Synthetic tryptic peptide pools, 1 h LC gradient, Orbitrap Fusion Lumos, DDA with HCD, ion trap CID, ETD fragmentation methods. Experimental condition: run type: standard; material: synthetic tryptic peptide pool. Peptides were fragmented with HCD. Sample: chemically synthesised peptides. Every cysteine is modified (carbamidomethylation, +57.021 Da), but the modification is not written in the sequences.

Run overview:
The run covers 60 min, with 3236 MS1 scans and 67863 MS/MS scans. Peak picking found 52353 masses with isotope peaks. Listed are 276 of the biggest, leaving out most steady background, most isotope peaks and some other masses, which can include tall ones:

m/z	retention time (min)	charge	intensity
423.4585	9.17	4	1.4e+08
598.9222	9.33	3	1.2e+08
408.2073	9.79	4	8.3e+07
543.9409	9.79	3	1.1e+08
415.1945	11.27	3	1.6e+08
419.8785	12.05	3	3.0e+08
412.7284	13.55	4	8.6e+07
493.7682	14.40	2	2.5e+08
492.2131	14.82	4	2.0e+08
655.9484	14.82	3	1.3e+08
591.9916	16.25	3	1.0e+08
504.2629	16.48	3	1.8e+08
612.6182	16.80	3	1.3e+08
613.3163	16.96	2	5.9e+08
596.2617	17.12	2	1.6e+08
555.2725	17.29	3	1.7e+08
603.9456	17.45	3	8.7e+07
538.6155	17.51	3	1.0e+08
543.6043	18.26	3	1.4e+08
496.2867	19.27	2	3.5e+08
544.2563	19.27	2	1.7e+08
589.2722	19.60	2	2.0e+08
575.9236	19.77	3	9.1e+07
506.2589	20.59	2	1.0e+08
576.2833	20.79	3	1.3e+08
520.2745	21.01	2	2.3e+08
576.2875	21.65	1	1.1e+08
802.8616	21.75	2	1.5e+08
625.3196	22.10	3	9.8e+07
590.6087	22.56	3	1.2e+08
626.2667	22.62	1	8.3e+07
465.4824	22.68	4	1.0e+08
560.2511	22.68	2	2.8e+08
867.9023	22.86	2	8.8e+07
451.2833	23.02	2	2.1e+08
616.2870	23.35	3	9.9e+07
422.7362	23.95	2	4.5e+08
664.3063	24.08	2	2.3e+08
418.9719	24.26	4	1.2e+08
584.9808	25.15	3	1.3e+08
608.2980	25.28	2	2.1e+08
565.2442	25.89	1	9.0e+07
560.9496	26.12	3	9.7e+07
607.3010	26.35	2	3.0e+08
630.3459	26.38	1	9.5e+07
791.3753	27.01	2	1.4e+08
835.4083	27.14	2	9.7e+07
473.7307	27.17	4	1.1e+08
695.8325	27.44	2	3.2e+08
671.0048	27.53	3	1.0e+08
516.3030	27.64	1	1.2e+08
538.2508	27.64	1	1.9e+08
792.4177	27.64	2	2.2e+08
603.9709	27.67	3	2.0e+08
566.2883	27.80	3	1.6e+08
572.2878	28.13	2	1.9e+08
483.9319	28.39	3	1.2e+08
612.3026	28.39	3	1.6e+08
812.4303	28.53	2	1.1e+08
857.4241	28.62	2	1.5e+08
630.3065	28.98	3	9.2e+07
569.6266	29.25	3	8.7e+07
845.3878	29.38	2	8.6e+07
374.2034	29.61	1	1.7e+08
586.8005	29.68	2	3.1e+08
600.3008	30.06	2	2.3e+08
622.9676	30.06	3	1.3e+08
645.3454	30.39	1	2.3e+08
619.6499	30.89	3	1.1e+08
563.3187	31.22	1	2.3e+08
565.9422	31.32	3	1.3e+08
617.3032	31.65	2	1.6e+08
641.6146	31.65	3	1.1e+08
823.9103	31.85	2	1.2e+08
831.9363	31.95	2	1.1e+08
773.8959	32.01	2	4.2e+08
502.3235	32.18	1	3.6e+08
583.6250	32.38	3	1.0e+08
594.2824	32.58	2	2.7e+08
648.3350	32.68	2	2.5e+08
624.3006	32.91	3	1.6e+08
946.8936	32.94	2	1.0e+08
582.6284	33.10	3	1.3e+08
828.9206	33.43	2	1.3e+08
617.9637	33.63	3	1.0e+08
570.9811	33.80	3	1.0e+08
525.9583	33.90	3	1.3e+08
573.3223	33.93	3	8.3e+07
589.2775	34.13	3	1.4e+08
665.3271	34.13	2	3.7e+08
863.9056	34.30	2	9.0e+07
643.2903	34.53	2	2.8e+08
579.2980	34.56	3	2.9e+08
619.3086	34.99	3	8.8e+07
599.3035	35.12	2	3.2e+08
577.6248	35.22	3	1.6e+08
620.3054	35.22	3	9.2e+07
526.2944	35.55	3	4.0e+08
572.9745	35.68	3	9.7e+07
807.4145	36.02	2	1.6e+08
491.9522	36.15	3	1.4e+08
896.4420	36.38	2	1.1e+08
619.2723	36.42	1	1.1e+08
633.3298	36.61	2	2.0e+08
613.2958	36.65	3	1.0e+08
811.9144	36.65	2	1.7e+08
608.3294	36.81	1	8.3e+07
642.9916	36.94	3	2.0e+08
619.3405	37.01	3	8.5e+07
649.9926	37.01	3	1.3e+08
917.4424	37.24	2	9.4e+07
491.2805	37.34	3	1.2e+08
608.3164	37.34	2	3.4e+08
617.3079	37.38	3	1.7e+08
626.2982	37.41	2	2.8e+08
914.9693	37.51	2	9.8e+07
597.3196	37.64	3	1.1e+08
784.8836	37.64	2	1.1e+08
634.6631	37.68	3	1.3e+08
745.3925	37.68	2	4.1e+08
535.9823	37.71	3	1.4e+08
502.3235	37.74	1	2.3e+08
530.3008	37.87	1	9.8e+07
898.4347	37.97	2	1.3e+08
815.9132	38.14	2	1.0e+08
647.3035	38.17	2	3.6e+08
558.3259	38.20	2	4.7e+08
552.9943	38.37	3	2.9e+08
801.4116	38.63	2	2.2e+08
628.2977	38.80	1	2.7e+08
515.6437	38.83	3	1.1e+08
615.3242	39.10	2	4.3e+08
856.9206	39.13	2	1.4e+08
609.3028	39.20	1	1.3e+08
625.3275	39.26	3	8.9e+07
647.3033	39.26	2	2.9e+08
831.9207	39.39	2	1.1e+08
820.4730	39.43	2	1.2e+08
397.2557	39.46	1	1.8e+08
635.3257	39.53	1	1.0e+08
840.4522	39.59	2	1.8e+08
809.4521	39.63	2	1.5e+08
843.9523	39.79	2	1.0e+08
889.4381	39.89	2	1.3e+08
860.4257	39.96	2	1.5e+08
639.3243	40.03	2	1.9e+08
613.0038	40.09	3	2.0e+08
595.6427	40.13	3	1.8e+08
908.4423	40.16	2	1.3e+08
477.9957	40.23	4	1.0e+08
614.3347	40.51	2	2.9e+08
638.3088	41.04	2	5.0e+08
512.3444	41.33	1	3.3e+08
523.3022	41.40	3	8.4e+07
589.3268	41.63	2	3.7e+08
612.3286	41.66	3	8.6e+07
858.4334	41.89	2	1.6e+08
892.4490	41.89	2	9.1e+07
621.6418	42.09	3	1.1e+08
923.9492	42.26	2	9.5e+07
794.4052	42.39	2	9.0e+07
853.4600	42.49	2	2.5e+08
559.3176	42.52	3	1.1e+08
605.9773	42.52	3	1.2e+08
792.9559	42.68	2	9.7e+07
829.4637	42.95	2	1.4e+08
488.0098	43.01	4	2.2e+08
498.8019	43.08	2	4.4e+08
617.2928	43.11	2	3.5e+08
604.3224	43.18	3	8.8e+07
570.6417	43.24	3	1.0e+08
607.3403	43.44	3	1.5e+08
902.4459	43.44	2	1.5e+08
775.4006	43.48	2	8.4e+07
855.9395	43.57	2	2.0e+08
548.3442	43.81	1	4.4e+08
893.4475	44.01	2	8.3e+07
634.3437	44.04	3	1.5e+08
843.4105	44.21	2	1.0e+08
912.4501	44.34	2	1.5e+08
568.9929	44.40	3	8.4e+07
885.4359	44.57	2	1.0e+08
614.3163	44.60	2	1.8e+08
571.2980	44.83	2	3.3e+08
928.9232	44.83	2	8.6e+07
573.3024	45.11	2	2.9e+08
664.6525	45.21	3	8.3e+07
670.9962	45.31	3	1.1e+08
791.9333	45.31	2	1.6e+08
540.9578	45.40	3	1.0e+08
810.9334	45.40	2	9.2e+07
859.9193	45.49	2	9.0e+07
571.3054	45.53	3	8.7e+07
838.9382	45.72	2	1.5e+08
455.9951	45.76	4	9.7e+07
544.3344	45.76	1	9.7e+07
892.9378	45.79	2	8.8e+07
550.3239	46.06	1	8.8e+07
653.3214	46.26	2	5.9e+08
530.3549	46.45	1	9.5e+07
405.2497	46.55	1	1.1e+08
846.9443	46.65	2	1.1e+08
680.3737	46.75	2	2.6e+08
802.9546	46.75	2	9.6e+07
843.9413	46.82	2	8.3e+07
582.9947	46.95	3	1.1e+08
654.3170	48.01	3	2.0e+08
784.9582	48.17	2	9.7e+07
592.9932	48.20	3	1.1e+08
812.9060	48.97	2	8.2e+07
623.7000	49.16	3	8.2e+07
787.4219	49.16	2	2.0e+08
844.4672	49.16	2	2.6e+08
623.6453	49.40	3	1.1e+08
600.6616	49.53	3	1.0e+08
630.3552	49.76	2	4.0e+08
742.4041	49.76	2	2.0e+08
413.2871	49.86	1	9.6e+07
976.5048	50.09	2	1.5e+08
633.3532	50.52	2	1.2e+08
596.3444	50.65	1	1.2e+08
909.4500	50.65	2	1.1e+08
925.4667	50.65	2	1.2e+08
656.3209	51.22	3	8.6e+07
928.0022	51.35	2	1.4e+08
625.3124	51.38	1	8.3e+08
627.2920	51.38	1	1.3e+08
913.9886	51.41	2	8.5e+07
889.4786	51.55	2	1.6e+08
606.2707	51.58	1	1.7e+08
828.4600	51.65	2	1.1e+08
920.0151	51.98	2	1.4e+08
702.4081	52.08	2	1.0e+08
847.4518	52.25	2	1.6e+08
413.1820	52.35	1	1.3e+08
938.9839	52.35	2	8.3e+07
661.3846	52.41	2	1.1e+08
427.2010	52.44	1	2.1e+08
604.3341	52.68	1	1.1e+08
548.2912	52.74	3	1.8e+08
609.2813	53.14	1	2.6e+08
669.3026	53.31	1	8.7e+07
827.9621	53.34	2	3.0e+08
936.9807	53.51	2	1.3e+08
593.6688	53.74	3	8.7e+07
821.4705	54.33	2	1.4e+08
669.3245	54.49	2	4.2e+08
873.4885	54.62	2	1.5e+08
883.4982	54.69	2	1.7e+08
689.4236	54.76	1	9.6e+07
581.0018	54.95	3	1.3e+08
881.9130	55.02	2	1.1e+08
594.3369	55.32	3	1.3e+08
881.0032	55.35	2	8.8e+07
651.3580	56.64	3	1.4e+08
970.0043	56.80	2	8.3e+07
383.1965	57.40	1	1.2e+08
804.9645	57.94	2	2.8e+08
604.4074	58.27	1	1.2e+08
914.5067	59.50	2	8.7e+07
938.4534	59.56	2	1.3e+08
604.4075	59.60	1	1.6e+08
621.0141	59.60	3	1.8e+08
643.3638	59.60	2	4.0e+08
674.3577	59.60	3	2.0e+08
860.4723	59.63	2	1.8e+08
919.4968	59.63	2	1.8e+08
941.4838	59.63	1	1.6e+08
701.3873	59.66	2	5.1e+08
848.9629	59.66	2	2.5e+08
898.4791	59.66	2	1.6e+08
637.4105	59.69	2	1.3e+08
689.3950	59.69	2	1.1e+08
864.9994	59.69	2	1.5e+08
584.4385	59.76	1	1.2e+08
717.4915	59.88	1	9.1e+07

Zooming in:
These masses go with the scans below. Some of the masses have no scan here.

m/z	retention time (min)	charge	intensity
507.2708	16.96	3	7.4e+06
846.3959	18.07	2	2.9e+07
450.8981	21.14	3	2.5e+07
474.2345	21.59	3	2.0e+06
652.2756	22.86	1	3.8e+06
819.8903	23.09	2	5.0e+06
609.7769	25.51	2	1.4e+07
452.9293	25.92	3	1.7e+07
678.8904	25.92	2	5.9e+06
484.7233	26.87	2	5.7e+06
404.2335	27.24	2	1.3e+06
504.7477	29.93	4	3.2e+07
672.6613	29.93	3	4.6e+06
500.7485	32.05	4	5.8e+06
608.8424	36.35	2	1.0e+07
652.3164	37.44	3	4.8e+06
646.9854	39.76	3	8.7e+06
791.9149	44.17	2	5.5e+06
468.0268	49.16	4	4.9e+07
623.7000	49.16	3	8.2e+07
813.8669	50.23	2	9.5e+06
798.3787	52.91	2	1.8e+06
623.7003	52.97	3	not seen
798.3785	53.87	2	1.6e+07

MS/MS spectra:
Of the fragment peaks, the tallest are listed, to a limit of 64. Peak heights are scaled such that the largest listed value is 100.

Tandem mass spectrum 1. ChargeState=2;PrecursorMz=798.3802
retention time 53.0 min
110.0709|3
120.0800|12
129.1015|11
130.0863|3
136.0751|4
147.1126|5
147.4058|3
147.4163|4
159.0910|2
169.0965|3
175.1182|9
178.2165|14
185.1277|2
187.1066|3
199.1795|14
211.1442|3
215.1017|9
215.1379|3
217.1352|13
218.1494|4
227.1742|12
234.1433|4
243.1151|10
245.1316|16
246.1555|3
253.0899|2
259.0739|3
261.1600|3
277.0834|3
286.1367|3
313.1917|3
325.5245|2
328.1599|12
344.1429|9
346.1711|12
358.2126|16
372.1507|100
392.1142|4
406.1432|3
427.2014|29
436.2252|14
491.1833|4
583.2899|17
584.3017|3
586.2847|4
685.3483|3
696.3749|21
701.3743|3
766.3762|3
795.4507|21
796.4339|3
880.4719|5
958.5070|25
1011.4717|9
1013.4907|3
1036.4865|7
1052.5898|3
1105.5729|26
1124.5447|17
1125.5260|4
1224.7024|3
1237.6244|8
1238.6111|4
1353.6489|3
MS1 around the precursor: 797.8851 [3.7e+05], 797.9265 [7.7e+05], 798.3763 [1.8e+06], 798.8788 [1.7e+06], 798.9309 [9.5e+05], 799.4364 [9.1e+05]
Labelled peaks:
imm(F)	120.08
y1-H2O	129.10
y1-NH3	130.09
imm(Y)	136.08
y1	147.11
a2	187.11
b2	215.10
y2	218.15
b3	344.14
internal-DEM[Oxidation]	392.11
y4	436.23
b4	491.18
y5	583.29
y5 M+1	584.30
y6	696.37
precursor-CH4SO++	766.38
y7	795.45
y8	958.51
y9	1105.57
Sequence: VDEM[Oxidation]FYVLFSMAK [confident, 99%]

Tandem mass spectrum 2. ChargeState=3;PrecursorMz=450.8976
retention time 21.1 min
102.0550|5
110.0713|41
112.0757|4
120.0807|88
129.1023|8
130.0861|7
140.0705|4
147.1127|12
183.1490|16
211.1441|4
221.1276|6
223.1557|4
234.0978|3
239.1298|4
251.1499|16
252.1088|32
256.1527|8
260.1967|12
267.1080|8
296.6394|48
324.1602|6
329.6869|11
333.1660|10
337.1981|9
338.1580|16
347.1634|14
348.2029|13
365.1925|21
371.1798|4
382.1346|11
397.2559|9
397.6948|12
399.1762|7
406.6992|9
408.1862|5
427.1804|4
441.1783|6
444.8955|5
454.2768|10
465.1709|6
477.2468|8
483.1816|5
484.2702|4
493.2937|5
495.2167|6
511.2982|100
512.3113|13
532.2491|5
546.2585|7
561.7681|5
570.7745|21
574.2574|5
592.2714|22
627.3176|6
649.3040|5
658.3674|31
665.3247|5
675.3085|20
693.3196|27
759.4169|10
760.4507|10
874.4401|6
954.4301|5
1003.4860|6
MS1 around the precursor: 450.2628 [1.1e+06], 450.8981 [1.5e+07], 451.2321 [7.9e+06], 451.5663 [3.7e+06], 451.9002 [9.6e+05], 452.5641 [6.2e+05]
Labelled peaks:
imm(E)	102.06
imm(H)	110.07
imm(F)	120.08
y1-H2O	129.10
y1-NH3	130.09
y1	147.11
a2	183.15
b2	211.14
internal-LH-CO	223.16
internal-LH	251.15
internal-GGH	252.11
y5++	256.15
y2	260.20
internal-HE	267.11
b5++	296.64
y6++	329.69
b6-H2O++	338.16
b6++	347.16
b3	348.20
internal-GGHL	365.19
internal-HED	382.13
y3	397.26
internal-FGGH	399.18
precursor-H2O+++	444.90
y4	454.28
b4	477.25
internal-HEDT	483.18
internal-LHED	495.22
y5	511.30
y10-H2O++	561.77
y10++	570.77
b5-H2O	574.26
b5	592.27
y11++	627.32
y6	658.37
a6	665.32
b6-H2O	675.31
b6	693.32
y7	759.42
y8	874.44
b9	954.43
y9	1003.49
Sequence: PLHEDTFGGHLK [confident, 99%]

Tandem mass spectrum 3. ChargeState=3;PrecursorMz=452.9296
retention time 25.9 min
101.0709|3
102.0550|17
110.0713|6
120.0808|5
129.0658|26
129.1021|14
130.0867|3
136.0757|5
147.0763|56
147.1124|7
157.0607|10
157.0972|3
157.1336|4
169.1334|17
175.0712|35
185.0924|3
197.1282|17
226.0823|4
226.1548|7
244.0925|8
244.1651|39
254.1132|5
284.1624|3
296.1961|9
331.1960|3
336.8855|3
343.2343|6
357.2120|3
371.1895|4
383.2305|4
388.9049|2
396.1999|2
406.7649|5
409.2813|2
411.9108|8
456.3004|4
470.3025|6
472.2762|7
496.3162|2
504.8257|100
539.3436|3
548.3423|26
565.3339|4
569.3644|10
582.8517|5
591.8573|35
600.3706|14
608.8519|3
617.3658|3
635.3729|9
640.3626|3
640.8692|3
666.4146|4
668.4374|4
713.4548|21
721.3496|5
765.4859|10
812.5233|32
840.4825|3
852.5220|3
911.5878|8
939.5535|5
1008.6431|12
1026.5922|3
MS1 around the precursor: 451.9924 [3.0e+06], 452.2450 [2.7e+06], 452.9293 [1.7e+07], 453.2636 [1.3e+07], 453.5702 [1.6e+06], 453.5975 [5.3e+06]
Labelled peaks:
imm(E)	102.06
y1-H2O	129.10
y1-NH3	130.09
a2	147.08
y1	147.11
b2-H2O	157.06
internal-SP-CO	157.10
internal-PV-CO	169.13
b2	175.07
internal-SP	185.09
internal-PV	197.13
y2-H2O	226.15
b3-H2O	244.09
y2	244.17
internal-SPV	284.16
internal-PVV	296.20
y3	343.23
internal-KEV	357.21
internal-SSPV	371.19
internal-SPVV	383.23
y7++	406.76
internal-PVVL	409.28
y8++	456.30
internal-VLKE	470.30
y4	472.28
y9-NH3++	496.32
y9++	504.83
y10++	548.34
y11-H2O++	582.85
y11++	591.86
y5	600.37
y12++	635.37
internal-PVVLKE	666.41
y6	713.45
y7	812.52
y8	911.59
y9	1008.64
Sequence: SSSSPVVLKEVPK [confident, 99%]

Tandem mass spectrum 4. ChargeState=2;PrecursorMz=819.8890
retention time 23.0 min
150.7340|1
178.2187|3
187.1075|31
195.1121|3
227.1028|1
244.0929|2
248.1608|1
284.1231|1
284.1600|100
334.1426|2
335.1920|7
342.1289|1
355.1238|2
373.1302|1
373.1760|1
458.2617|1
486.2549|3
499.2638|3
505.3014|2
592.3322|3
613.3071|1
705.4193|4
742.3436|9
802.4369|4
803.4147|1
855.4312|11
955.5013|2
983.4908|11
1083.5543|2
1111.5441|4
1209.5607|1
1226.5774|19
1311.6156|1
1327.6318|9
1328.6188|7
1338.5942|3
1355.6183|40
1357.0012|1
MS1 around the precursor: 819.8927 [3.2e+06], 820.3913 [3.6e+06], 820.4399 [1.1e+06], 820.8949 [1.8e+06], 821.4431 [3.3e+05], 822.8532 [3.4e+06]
Labelled peaks:
y2	187.11
internal-PP	195.11
internal-EP	227.10
internal-NE	244.09
y3	284.16
internal-DEP	342.13
internal-ENE-H2O	355.12
internal-ENE	373.13
b4	499.26
b5	613.31
b6	742.34
b7	855.43
a8	955.50
b8	983.49
a9	1083.55
b9	1111.54
b10	1226.58
a11	1327.63
a11 M+1	1328.62
b11-NH3	1338.59
b11	1355.62
Sequence: RVNENELQQDEPPA [confident, 99%]

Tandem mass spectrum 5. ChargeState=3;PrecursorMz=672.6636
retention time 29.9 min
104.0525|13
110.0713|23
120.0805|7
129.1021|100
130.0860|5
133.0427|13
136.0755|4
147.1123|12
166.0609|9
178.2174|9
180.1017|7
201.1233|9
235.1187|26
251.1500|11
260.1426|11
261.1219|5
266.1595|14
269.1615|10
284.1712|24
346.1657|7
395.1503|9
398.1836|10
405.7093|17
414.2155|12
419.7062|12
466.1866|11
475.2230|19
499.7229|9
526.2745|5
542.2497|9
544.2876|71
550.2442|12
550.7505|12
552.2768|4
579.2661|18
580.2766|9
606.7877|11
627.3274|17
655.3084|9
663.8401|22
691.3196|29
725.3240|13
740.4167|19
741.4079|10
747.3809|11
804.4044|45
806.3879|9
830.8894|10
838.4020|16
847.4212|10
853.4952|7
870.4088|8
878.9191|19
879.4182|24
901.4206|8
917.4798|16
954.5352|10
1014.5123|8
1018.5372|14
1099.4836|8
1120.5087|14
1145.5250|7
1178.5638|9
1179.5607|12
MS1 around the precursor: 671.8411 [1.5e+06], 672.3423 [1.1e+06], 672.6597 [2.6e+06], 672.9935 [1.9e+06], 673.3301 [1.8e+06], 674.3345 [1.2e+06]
Labelled peaks:
imm(M)	104.05
imm(H)	110.07
y1-H2O	129.10
y1-NH3	130.09
imm(C(cam))	133.04
imm(Y)	136.08
y1	147.11
internal-PH	235.12
b2	260.14
internal-LM[Oxidation]	261.12
y2-H2O	266.16
y2	284.17
y5++	346.17
internal-PHC	395.15
internal-PYH	398.18
b7++	419.71
internal-PHCA	466.19
b8++	499.72
y4-H2O	526.27
y4	544.29
b9++	550.24
b9++ M+1	550.75
internal-PHCAI	579.27
internal-PHCAI M+1	580.28
b10++	606.79
y5-CH4SO	627.33
y5	691.32
b6	725.32
y6-CH4SO	740.42
y6-CH4SO M+1	741.41
y6	804.40
b7	838.40
y7-CH4SO	853.50
y14-NH3++	870.41
y14++	878.92
y14++ M+1	879.42
y7	917.48
y8-CH4SO	954.54
y8	1018.54
b9	1099.48
y9	1178.56
y9 M+1	1179.56
Sequence: MKPHCAICTLLM[Oxidation]PYHK [confident, 99%]

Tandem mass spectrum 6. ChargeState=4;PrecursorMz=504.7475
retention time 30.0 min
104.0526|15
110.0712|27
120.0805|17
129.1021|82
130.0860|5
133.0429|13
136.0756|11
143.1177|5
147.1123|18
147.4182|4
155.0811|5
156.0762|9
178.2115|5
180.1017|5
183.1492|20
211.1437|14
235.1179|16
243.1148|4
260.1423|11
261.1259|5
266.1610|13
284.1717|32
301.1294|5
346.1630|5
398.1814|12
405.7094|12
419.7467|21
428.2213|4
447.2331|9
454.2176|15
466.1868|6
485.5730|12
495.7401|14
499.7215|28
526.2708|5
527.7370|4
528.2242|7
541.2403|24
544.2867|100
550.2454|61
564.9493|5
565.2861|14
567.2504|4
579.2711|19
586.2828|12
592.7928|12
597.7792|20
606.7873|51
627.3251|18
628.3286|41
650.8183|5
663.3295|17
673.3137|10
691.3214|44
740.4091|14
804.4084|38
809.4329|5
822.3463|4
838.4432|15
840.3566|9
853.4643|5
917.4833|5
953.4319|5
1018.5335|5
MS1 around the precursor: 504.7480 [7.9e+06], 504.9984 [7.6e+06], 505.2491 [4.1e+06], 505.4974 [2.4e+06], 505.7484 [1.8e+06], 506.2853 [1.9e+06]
The same neutral mass as scan 5, at another charge and at about the same time. The peaks in common include that scan's y1, y2, y4, y5, y5++, y6, y7 and y8.
Labelled peaks:
imm(M)	104.05
imm(H)	110.07
y1-H2O	129.10
y1-NH3	130.09
imm(C(cam))	133.04
imm(Y)	136.08
y1	147.11
internal-PH	235.12
b2-NH3	243.11
b2	260.14
internal-LM[Oxidation]	261.13
y2-H2O	266.16
y2	284.17
internal-YH	301.13
y5++	346.16
internal-PYH	398.18
y3	447.23
internal-PHCA	466.19
b8++	499.72
y4-H2O	526.27
b9-H2O++	541.24
y4	544.29
b9++	550.25
internal-PHCAI	579.27
y14+++	586.28
b10-H2O++	597.78
b10++	606.79
y5-CH4SO	627.33
b11++	663.33
y5	691.32
y6-CH4SO	740.41
y6	804.41
y7	917.48
y8	1018.53
Sequence: MKPHCAICTLLM[Oxidation]PYHK [confident, 99%]

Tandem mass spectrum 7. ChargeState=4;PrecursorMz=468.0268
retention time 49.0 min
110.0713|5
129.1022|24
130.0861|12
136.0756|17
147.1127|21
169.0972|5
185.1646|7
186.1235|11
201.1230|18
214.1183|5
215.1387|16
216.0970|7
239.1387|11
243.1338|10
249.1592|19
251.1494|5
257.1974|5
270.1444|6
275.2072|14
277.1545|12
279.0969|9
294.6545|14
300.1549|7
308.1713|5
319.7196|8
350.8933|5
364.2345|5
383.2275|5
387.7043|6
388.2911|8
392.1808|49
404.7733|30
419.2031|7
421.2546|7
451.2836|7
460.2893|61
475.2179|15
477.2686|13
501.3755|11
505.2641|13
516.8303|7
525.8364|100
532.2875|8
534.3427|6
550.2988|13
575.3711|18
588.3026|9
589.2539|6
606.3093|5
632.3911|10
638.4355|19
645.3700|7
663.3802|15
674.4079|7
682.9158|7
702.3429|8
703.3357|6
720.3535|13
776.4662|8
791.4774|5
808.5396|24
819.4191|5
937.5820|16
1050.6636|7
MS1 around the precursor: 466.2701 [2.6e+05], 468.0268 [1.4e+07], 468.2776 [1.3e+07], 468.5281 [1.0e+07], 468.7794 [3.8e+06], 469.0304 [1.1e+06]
Labelled peaks:
imm(H)	110.07
y1-H2O	129.10
y1-NH3	130.09
imm(Y)	136.08
y1	147.11
internal-NV-CO	186.12
internal-NV	214.12
internal-IT	215.14
internal-TN	216.10
internal-LE	243.13
a2	249.16
internal-IH	251.15
y2-H2O	257.20
y2	275.21
b2	277.15
internal-YD	279.10
internal-LEG	300.15
internal-GIH	308.17
y5++	319.72
y9+++	350.89
internal-IHL	364.23
y3	388.29
b3	392.18
y7++	404.77
internal-GIHL	421.25
y8-H2O++	460.29
a4	477.27
y4	501.38
b4	505.26
y9-H2O++	516.83
y9++	525.84
y10++	575.37
b5-H2O	588.30
b5	606.31
y11++	632.39
y5	638.44
y12-NH3++	674.41
y12++	682.92
b6-H2O	702.34
b6-NH3	703.34
b6	720.35
y7	808.54
b7	819.42
y8	937.58
y9	1050.66
Sequence: IYDITNVLEGIHLIKK [confident, 99%]

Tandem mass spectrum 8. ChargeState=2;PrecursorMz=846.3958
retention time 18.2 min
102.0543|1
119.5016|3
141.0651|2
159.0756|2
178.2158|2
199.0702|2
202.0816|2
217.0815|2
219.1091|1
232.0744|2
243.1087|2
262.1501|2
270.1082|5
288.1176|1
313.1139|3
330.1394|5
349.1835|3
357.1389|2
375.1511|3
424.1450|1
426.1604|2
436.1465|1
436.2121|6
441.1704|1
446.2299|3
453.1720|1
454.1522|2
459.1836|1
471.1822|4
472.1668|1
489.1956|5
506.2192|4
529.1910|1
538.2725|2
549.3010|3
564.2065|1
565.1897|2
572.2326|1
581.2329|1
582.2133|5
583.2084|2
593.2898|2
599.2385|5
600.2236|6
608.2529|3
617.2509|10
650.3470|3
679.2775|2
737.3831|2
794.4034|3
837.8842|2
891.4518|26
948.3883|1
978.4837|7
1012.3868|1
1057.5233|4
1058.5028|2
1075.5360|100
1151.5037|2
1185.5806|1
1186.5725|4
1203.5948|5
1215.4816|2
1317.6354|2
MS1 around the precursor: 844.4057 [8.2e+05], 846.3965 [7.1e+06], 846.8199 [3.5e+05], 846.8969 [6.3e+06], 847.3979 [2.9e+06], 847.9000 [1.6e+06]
Labelled peaks:
imm(E)	102.05
b2-H2O	141.07
b2	159.08
internal-SE-H2O	199.07
internal-SN	202.08
internal-SE	217.08
internal-NQ	243.11
y2	262.15
b3-H2O	270.11
b3	288.12
internal-SNQ	330.14
y3	349.18
b4-H2O	357.14
b4	375.15
y4	436.21
y9++	446.23
internal-ESNQ	459.18
b5-H2O	471.18
b5-NH3	472.17
b5	489.20
y11++	538.27
y5	549.30
y12-H2O++	593.29
b6-H2O	599.24
b6-NH3	600.22
b6	617.25
y6	650.35
y7	737.38
y8	794.40
precursor-NH3++	837.88
y9	891.45
y10	978.48
y11-H2O	1057.52
y11-NH3	1058.50
y11	1075.54
y12-H2O	1185.58
y12-NH3	1186.57
y12	1203.59
y13	1317.64
Sequence: ASESNQPSPGSTLSSSR [confident, 99%]

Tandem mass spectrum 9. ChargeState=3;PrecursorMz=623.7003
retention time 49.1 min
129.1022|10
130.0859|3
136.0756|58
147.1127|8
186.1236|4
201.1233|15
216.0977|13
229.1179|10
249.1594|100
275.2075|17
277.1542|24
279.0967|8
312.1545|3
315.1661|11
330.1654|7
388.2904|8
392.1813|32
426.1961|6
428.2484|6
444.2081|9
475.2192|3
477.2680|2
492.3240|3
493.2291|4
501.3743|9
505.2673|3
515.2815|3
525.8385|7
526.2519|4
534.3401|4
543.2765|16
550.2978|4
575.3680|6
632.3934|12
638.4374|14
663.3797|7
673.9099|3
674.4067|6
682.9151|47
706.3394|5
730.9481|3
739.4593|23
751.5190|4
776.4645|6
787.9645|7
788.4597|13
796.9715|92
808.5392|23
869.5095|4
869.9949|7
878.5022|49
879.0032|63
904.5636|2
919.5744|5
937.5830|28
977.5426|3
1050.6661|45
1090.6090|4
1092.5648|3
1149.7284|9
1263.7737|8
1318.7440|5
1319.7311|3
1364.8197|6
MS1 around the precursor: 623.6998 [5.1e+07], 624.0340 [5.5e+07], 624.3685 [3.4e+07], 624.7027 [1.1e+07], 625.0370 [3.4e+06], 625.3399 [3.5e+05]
Same neutral mass as scan 7, in a different charge state and at about the same time. Recurring here: that scan's y5, y7, y8, y9, y9++, y10++, y11++ and y12++.
Labelled peaks:
y1-H2O	129.10
y1-NH3	130.09
imm(Y)	136.08
y1	147.11
internal-DI-CO	201.12
internal-TN	216.10
internal-DI	229.12
a2	249.16
y2	275.21
b2	277.15
internal-YD	279.10
internal-DIT-H2O	312.15
internal-TNV	315.17
internal-DIT	330.17
y3	388.29
b3	392.18
internal-ITNV	428.25
internal-DITN	444.21
a4	477.27
internal-HLIK	492.32
internal-YDIT	493.23
y4	501.37
b4	505.27
y9++	525.84
y10++	575.37
y11++	632.39
y5	638.44
y12-H2O++	673.91
y12-NH3++	674.41
y12++	682.92
y13-NH3++	730.95
y13++	739.46
y6	751.52
y14-H2O++	787.96
y14-NH3++	788.46
y14++	796.97
y7	808.54
y15-NH3++	869.99
y15++	878.50
y15++ M+1	879.00
y8-H2O	919.57
y8	937.58
y9	1050.67
y10	1149.73
y11	1263.77
y12	1364.82
Sequence: IYDITNVLEGIHLIKK [confident, 99%]

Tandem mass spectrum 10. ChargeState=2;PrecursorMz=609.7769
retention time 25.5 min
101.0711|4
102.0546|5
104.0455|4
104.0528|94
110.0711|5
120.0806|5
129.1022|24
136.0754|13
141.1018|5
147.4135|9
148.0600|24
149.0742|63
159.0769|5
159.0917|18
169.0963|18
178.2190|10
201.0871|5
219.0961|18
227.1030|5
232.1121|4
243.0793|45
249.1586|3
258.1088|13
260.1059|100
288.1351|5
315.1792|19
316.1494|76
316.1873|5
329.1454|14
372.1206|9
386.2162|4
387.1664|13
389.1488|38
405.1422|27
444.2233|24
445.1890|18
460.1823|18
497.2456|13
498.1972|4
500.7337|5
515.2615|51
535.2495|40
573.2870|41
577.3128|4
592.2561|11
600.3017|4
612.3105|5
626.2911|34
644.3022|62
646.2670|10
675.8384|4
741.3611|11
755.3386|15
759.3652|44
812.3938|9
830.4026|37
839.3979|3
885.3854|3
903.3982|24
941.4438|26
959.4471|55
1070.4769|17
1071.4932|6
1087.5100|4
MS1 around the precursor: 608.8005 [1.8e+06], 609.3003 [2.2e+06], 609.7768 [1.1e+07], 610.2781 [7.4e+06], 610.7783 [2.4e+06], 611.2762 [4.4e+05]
Labelled peaks:
imm(Q)	101.07
imm(E)	102.05
imm(M)	104.05
internal-PA-CO	141.10
y1	148.06
imm(W)	159.09
internal-PA	169.10
y2-H2O	201.09
y2	219.10
internal-EP	227.10
a2	232.11
b2-NH3	243.08
internal-QE	258.11
b2	260.11
internal-WK	315.18
y3	316.15
internal-WK M+1	316.19
internal-QEA	329.15
b3-NH3	372.12
internal-AWK	386.22
internal-EAW	387.17
b3	389.15
internal-WKE	444.22
y4	445.19
b4	460.18
b8++	500.73
internal-EAWK	515.26
y9-H2O++	535.25
y5	573.29
b5	646.27
y6-H2O	741.36
y6	759.37
y7-H2O	812.39
y7	830.40
b7-H2O	885.39
b7	903.40
y8-H2O	941.44
y8	959.45
y9-NH3	1070.48
b9	1071.49
y9	1087.51
Sequence: MQEAWKEPAE [confident, 99%]

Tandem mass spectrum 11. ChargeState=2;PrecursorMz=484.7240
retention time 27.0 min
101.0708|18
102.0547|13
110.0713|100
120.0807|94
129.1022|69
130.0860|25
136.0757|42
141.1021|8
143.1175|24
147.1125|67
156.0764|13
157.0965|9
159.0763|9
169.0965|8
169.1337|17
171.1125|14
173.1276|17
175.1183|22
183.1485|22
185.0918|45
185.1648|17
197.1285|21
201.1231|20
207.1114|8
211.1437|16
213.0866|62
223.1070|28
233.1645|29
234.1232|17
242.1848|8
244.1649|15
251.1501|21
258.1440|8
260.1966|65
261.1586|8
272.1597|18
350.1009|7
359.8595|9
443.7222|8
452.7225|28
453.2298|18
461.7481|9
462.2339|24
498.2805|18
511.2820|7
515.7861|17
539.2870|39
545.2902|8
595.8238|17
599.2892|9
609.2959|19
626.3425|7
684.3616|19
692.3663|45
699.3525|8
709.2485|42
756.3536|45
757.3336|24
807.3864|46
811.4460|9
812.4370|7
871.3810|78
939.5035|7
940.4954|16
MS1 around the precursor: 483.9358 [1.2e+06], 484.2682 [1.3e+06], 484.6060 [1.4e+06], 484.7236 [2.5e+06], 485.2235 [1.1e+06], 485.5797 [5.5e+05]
Labelled peaks:
imm(F)	120.08
y1-H2O	129.10
y1-NH3	130.09
y1	147.11
a2	185.09
b2	213.09
y2-H2O	242.18
y2	260.20
internal-SM[Oxidation]D	350.10
precursor-CH4SO++	452.72
precursor-CH4SO++ M+1	453.23
y5-CH4SO	545.29
y5	609.30
y6-CH4SO	692.37
b6	709.25
y6	756.35
y7-CH4SO	807.39
y7	871.38
Sequence: PDFSM[Oxidation]DLK [confident, 99%]

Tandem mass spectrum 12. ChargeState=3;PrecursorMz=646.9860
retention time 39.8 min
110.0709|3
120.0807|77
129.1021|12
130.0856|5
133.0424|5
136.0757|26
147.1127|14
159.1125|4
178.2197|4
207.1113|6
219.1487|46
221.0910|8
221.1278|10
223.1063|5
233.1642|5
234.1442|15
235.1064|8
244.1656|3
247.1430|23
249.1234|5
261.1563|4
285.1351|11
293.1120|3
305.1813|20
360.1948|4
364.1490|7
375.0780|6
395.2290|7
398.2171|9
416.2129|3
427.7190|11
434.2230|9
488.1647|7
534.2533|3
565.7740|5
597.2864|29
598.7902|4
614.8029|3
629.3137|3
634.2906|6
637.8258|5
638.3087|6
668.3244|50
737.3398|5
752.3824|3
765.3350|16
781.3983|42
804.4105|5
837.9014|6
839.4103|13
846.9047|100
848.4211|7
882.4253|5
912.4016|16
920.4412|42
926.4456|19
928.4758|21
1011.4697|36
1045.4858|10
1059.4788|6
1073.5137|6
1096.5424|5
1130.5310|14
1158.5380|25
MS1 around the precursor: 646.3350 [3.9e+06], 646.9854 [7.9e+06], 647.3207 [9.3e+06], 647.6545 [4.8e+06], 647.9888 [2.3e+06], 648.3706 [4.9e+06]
Labelled peaks:
imm(F)	120.08
y1-H2O	129.10
y1-NH3	130.09
imm(Y)	136.08
y1	147.11
internal-AY-CO	207.11
a2	219.15
internal-FL-CO	233.16
y2	234.14
internal-AY	235.11
b2	247.14
internal-FL	261.16
internal-YE	293.11
y3	305.18
internal-AYE	364.15
y4-H2O	416.21
y4	434.22
y5	597.29
y6	668.32
y14-H2O++	837.90
y14++	846.90
b7	882.43
y15++	920.44
y8	928.48
b8	1011.47
a9	1130.53
b9	1158.54
Sequence: VFMARNYEFLAYEASK [confident, 99%]

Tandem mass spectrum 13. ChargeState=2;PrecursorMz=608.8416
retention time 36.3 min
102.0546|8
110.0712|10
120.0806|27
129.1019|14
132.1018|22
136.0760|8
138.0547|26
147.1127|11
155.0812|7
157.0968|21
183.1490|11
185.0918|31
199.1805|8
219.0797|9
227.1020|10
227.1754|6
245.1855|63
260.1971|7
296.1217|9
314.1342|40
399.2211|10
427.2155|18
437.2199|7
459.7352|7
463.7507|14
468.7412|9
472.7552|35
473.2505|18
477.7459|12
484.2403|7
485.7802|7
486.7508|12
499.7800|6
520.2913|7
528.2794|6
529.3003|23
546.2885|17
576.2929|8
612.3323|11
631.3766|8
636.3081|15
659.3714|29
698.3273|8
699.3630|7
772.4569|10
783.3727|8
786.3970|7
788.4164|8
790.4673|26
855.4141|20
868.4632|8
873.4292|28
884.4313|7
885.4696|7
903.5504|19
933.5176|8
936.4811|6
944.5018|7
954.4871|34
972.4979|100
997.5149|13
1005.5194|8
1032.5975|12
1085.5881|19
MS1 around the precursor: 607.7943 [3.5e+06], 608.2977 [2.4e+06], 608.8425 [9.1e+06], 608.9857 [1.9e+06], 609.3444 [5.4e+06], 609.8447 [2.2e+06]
Labelled peaks:
imm(E)	102.05
y1	132.10
a2	157.10
b2	185.09
internal-PE	227.10
y2-H2O	227.18
y2	245.19
b3-H2O	296.12
b3	314.13
a4	399.22
b4	427.22
b9++	437.22
b10-H2O++	477.75
b5	484.24
b10++	486.75
b6	612.33
b7	699.36
y8-H2O	772.46
b8	786.40
y8	790.47
b9-H2O	855.41
b9	873.43
y9	903.55
a10	944.50
b10-H2O	954.49
b10	972.50
y10	1032.60
b11	1085.59
Sequence: SPELGKSSSVLL [confident, 99%]

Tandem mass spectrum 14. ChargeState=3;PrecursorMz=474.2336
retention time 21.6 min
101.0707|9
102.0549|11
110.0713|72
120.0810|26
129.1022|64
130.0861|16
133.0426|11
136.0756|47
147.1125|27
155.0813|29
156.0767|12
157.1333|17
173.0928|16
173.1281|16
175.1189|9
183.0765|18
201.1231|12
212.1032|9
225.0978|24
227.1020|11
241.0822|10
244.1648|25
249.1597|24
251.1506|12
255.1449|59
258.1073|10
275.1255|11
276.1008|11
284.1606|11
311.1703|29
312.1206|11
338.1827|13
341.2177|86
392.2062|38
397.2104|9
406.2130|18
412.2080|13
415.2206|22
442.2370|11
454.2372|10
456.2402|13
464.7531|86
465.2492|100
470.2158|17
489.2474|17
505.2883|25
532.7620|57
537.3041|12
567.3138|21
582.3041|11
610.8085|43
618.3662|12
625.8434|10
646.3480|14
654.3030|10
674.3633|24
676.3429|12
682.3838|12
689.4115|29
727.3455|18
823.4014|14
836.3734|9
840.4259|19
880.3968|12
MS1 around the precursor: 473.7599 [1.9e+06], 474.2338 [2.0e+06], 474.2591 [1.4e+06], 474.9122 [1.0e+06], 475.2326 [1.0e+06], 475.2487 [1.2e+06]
Labelled peaks:
a1	102.05
imm(H)	110.07
y1-H2O	129.10
y1-NH3	130.09
imm(C(cam))	133.04
y1	147.11
a2	173.09
b2-H2O	183.08
y2	244.16
b3	258.11
y5++	284.16
internal-SHL	338.18
y3	341.22
y7-NH3++	412.21
y8++	489.25
y9++	532.76
y5	567.31
y10++	582.30
y11++	610.81
b7-H2O	676.34
y6	727.35
y7-NH3	823.40
b8-H2O	836.37
y7	840.43
Sequence: EAGVSHLCPEPPK [confident, 99%]

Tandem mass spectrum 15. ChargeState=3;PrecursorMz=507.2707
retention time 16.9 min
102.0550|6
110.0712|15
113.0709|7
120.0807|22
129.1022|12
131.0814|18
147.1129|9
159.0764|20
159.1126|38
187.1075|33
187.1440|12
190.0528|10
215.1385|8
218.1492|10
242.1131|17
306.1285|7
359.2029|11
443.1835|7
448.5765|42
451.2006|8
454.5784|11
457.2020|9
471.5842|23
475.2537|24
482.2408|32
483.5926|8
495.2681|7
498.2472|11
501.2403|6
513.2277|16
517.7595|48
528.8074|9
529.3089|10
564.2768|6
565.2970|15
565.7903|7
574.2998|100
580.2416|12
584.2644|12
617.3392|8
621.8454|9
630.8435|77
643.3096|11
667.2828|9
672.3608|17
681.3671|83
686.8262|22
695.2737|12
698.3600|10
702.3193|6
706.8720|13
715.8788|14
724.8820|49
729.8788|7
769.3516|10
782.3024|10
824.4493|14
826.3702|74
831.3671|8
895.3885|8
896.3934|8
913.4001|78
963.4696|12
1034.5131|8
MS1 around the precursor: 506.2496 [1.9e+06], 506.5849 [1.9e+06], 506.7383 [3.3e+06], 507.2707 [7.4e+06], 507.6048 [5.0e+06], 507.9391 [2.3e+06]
Labelled peaks:
imm(E)	102.06
imm(H)	110.07
a2	131.08
b2	159.08
internal-TL-CO	187.14
internal-TL	215.14
b3-H2O	242.11
y3	306.13
y4	443.18
y12+++	454.58
y8++	482.24
y13+++	483.59
y9++	517.76
y10-H2O++	565.30
y10-NH3++	565.79
y10++	574.30
y11++	630.84
y12-H2O++	672.36
y12++	681.37
y6	698.36
y13-H2O++	715.88
y13++	724.88
y8	963.47
y9	1034.51
Sequence: ASTLLAHQRVHTGE [confident, 99%]

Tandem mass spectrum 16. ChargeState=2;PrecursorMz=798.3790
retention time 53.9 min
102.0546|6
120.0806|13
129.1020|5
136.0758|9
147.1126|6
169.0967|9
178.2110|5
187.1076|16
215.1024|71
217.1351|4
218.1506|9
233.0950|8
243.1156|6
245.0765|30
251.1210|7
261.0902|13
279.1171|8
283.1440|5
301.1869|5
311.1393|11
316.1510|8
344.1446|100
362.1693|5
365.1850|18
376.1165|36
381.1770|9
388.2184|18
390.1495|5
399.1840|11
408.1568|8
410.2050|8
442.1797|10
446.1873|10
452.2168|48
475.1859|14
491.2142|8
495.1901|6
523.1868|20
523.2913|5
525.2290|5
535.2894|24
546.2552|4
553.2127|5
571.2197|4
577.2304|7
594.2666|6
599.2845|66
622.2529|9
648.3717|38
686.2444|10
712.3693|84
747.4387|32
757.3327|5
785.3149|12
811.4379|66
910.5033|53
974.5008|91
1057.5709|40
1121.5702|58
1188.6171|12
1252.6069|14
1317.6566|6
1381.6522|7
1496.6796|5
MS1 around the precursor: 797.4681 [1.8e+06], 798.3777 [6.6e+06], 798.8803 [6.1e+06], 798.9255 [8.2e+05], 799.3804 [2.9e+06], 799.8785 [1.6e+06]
Same precursor as scan 1. A modification may sit on another residue here, which would move the fragments between the two sites. Recurring here: scan 1's b2, b3, y1 and y2.
Labelled peaks:
imm(E)	102.05
imm(F)	120.08
y1-H2O	129.10
imm(Y)	136.08
y1	147.11
a2	187.11
b2	215.10
y2	218.15
internal-EM-CO	233.10
internal-DE	245.08
internal-MF-CO	251.12
internal-EM	261.09
internal-MF	279.12
internal-FY-CO	283.14
y3-CH4SO	301.19
internal-FY	311.14
a3	316.15
b3	344.14
y3	365.19
internal-DEM	376.12
y4-CH4SO	388.22
internal-EMF-H2O	390.15
internal-EMF	408.16
internal-FYV	410.21
internal-MFY	442.18
y4	452.22
b4	475.19
internal-DEMF	523.19
internal-FYVL	523.29
y5-CH4SO	535.29
internal-EMFY	571.22
a5	594.27
y5	599.28
b5	622.25
y6-CH4SO	648.37
y6	712.37
y7-CH4SO	747.44
a6	757.33
b6	785.31
y7	811.44
y8-CH4SO	910.50
y8	974.50
y9-CH4SO	1057.57
y9	1121.57
y10-CH4SO	1188.62
y10	1252.61
y11-CH4SO	1317.66
y11	1381.65
y12	1496.68
Sequence: VDEMFYVLFSM[Oxidation]AK [confident, 99%]

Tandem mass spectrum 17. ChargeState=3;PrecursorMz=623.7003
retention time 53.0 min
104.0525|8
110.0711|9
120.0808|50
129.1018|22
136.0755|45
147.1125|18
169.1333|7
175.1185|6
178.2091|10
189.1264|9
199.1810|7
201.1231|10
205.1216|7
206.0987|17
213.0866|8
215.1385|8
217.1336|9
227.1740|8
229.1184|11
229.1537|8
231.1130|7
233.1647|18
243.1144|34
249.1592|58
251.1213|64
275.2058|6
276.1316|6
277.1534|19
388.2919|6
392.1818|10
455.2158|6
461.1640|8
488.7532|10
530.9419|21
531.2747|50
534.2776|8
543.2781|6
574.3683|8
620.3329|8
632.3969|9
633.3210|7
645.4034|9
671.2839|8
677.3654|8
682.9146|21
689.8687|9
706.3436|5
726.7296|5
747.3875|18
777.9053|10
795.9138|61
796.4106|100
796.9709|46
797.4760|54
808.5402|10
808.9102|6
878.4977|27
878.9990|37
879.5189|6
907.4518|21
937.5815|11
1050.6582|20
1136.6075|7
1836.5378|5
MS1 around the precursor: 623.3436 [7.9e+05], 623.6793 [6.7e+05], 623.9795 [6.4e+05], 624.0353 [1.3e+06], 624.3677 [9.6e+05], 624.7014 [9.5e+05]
Same precursor as scan 9, but 4 min later. The peaks in common include that scan's y3, y7, y8, y9, y11++, y12++, y14++ and y15++.
Labelled peaks:
imm(H)	110.07
y1-H2O	129.10
imm(Y)	136.08
y1	147.11
a2	249.16
y2	275.21
b2	277.15
y3	388.29
b3	392.18
y11++	632.40
y12++	682.91
y14++	796.97
y14++ M+1	797.48
y7	808.54
y15++	878.50
y15++ M+1	879.00
y8	937.58
y9	1050.66
Sequence: IYDITNVLEGIHLIKK [confident, 99%]

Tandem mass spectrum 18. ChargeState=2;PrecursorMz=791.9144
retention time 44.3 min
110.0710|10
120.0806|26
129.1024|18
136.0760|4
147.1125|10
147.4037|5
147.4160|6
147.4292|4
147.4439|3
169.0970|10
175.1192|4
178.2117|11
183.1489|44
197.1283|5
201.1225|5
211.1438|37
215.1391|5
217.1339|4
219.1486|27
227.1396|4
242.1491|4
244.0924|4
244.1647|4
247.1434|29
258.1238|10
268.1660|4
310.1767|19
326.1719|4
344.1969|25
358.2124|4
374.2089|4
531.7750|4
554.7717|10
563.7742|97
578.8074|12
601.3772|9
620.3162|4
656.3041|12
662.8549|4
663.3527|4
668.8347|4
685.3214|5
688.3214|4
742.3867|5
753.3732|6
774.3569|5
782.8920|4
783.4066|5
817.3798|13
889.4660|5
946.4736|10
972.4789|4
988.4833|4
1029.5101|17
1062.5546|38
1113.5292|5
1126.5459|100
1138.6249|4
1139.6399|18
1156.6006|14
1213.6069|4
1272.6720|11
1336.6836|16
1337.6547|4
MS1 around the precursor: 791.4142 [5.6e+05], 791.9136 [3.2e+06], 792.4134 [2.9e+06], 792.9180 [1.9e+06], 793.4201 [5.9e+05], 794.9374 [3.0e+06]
Labelled peaks: none made
Sequence: no confident match

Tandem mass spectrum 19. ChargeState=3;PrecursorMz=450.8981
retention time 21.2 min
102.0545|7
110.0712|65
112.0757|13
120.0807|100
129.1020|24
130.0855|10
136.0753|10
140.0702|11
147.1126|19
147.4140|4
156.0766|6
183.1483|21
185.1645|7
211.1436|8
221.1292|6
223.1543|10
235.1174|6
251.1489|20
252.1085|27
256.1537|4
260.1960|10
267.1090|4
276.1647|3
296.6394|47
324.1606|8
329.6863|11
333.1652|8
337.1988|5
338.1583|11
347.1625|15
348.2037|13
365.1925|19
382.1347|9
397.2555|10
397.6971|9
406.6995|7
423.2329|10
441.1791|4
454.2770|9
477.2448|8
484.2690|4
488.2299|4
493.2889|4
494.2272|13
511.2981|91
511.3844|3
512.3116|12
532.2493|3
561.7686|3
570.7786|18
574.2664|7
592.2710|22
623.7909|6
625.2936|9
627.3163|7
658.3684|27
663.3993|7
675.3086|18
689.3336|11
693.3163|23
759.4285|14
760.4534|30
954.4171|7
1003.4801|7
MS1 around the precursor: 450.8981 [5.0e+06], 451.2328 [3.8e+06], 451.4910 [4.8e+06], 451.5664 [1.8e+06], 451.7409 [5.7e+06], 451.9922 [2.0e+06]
The same precursor as scan 2 and at about the same time. Recurring here: that scan's y4, y5, y5++, y6, y6++, y9, y10++ and y11++.
Labelled peaks:
imm(E)	102.05
imm(H)	110.07
imm(F)	120.08
y1-H2O	129.10
y1-NH3	130.09
y1	147.11
a2	183.15
b2	211.14
internal-LH-CO	223.15
internal-LH	251.15
internal-GGH	252.11
y5++	256.15
y2	260.20
internal-HE	267.11
b5++	296.64
y6++	329.69
b6-H2O++	338.16
b6++	347.16
b3	348.20
internal-GGHL	365.19
internal-HED	382.13
y3	397.26
y4	454.28
b4	477.24
y5	511.30
y10-H2O++	561.77
y10++	570.78
b5-H2O	574.27
b5	592.27
y11++	627.32
y6	658.37
b6-H2O	675.31
b6	693.32
y9	1003.48
Sequence: PLHEDTFGGHLK [confident, 99%]

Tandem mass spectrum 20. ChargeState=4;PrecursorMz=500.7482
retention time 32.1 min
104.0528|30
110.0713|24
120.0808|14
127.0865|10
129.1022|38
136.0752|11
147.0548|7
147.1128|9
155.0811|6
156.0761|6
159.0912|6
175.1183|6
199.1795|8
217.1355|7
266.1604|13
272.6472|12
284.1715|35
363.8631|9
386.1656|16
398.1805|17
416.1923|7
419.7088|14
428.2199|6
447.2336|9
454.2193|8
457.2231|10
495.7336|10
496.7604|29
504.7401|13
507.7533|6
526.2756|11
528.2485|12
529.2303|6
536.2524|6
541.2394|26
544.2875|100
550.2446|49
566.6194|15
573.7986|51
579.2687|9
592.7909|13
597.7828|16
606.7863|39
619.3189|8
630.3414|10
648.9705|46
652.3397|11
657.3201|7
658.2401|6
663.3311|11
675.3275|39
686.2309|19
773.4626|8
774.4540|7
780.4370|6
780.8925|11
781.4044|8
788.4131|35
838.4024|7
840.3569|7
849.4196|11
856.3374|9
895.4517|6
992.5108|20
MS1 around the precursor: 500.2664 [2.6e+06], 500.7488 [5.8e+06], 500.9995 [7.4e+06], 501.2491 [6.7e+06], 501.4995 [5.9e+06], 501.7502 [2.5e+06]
Relative to scan 6, the neutral mass is about 16.00 Da lighter. The peaks in common include that scan's b9++, b10++, b11++, y1, y2, y3 and y4. Shifted by that mass: scan 6's y5 to 675.33, y6 to 788.41.
Labelled peaks:
imm(M)	104.05
imm(H)	110.07
y1-H2O	129.10
imm(Y)	136.08
y1	147.11
y2-H2O	266.16
y4++	272.65
y2	284.17
internal-PYH	398.18
b7++	419.71
y3	447.23
y4-H2O	526.28
internal-MPYH	529.23
b9-H2O++	541.24
y4	544.29
b9++	550.24
internal-PHCAI	579.27
b10-H2O++	597.78
b10++	606.79
b11++	663.33
y5	675.33
y6	788.41
b7	838.40
Sequence: MKPHCAICTLLMPYHK [confident, 99%]

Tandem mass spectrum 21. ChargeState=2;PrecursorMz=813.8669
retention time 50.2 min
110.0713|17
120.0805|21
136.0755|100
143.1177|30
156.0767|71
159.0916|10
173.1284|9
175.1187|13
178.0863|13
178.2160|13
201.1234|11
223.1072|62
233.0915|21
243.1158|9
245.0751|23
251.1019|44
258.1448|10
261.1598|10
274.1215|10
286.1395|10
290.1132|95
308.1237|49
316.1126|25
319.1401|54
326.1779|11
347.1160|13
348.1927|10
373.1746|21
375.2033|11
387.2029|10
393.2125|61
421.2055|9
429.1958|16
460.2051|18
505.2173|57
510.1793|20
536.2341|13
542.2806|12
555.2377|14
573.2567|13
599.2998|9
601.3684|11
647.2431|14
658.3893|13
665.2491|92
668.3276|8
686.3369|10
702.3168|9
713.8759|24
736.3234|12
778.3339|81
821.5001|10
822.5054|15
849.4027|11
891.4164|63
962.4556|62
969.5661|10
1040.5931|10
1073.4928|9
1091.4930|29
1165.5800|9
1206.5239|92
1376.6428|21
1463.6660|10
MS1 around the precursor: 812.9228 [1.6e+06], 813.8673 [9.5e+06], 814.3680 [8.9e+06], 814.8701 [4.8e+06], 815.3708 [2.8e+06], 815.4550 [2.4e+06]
Labelled peaks:
imm(H)	110.07
imm(Y)	136.08
y1	156.08
imm(W)	159.09
a2	223.11
b2-H2O	233.09
internal-DE	245.08
b2	251.10
internal-SGI	258.14
internal-LC	274.12
internal-GID	286.14
b3-H2O	290.11
b3	308.12
internal-DEA	316.11
y2	319.14
internal-CW	347.12
internal-SGID	373.17
internal-LLC	387.20
a4	393.21
b4	421.21
internal-IDEA	429.20
internal-LCW	460.21
y3	505.22
internal-CWY	510.18
b5	536.23
y4-H2O	647.24
y4	665.25
y5	778.33
b8	849.40
y6	891.42
y8-H2O	1073.49
y8	1091.49
y9	1206.52
y11	1376.64
y12	1463.67
Sequence: YSGIDEALLCWYH [confident, 99%]

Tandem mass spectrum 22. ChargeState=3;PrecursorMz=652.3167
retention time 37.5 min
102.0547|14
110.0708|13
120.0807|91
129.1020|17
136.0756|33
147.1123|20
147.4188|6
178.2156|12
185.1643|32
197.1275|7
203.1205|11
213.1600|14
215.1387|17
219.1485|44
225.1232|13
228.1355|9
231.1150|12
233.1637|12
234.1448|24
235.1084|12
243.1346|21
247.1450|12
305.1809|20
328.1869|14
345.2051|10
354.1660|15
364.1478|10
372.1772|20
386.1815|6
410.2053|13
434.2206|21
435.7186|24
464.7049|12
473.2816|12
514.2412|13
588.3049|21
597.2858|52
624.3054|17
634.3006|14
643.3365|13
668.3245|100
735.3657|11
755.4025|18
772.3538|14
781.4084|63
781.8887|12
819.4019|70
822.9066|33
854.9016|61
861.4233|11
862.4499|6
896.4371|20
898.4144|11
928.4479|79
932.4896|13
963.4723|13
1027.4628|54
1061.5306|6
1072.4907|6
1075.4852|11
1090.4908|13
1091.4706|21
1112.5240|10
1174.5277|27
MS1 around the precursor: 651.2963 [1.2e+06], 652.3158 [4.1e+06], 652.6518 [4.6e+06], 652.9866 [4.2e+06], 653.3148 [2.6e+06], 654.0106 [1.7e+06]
Against scan 12, this peptide measures about 15.99 Da heavier. The peaks in common include that scan's b2, y1, y2, y3, y4, y5 and y6. Shifted by that mass, divided by the ion's charge: scan 12's b7 to 898.41, b8 to 1027.46, b9 to 1174.53, y14++ to 854.90.
Labelled peaks:
imm(E)	102.05
imm(F)	120.08
y1-H2O	129.10
imm(Y)	136.08
y1	147.11
a2	219.15
y2	234.14
internal-AY	235.11
b2	247.15
y3	305.18
internal-AYE	364.15
y4	434.22
b8++	514.24
y5	597.29
y6	668.32
b6	735.37
y7	781.41
y14-CH4SO++	822.91
y14++	854.90
b7	898.41
b8-CH4SO	963.47
b8	1027.46
b9	1174.53
Sequence: VFM[Oxidation]ARNYEFLAYEASK [confident, 99%]

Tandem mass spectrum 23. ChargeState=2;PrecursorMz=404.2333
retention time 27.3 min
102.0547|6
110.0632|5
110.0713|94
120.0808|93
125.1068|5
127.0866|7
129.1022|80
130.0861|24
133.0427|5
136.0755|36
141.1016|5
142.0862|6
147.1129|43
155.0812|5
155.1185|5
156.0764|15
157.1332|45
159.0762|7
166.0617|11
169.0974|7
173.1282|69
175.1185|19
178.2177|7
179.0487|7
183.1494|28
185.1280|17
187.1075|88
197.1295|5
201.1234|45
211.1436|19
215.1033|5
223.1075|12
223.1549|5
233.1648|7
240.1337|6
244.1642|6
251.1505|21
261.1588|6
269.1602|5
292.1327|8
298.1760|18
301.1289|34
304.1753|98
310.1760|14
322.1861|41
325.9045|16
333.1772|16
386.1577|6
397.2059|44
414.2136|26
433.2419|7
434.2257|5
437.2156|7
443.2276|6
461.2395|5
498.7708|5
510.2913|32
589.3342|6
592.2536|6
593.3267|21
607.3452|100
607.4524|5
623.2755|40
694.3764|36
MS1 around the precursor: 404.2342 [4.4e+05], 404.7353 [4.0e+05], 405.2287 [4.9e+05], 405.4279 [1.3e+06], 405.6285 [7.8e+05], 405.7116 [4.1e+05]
Labelled peaks:
y1-H2O	129.10
y1-NH3	130.09
imm(Y)	136.08
y1	147.11
a2	173.13
b2	201.12
b3	298.18
y5++	304.18
y2	310.18
y3	397.21
internal-PLSY	461.24
y4	510.29
y5-H2O	589.33
y5	607.35
y6	694.38
Sequence: LSPLSYK [confident, 99%]

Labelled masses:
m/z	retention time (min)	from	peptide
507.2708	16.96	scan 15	ASTLLAHQRVHTGE
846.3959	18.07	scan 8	ASESNQPSPGSTLSSSR
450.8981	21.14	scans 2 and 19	PLHEDTFGGHLK
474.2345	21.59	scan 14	EAGVSHLCPEPPK
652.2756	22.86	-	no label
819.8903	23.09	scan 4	RVNENELQQDEPPA
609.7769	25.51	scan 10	MQEAWKEPAE
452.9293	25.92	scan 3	SSSSPVVLKEVPK
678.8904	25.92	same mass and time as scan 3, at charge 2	SSSSPVVLKEVPK
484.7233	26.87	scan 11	PDFSM[Oxidation]DLK
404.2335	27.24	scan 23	LSPLSYK
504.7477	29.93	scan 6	MKPHCAICTLLM[Oxidation]PYHK
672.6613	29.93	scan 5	MKPHCAICTLLM[Oxidation]PYHK
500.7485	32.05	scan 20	MKPHCAICTLLMPYHK
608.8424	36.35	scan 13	SPELGKSSSVLL
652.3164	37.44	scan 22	VFM[Oxidation]ARNYEFLAYEASK
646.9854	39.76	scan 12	VFMARNYEFLAYEASK
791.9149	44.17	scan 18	no label
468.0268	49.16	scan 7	IYDITNVLEGIHLIKK
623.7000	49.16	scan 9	IYDITNVLEGIHLIKK
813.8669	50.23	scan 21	YSGIDEALLCWYH
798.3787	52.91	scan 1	VDEM[Oxidation]FYVLFSMAK
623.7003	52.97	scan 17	IYDITNVLEGIHLIKK
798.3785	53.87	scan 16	VDEMFYVLFSM[Oxidation]AK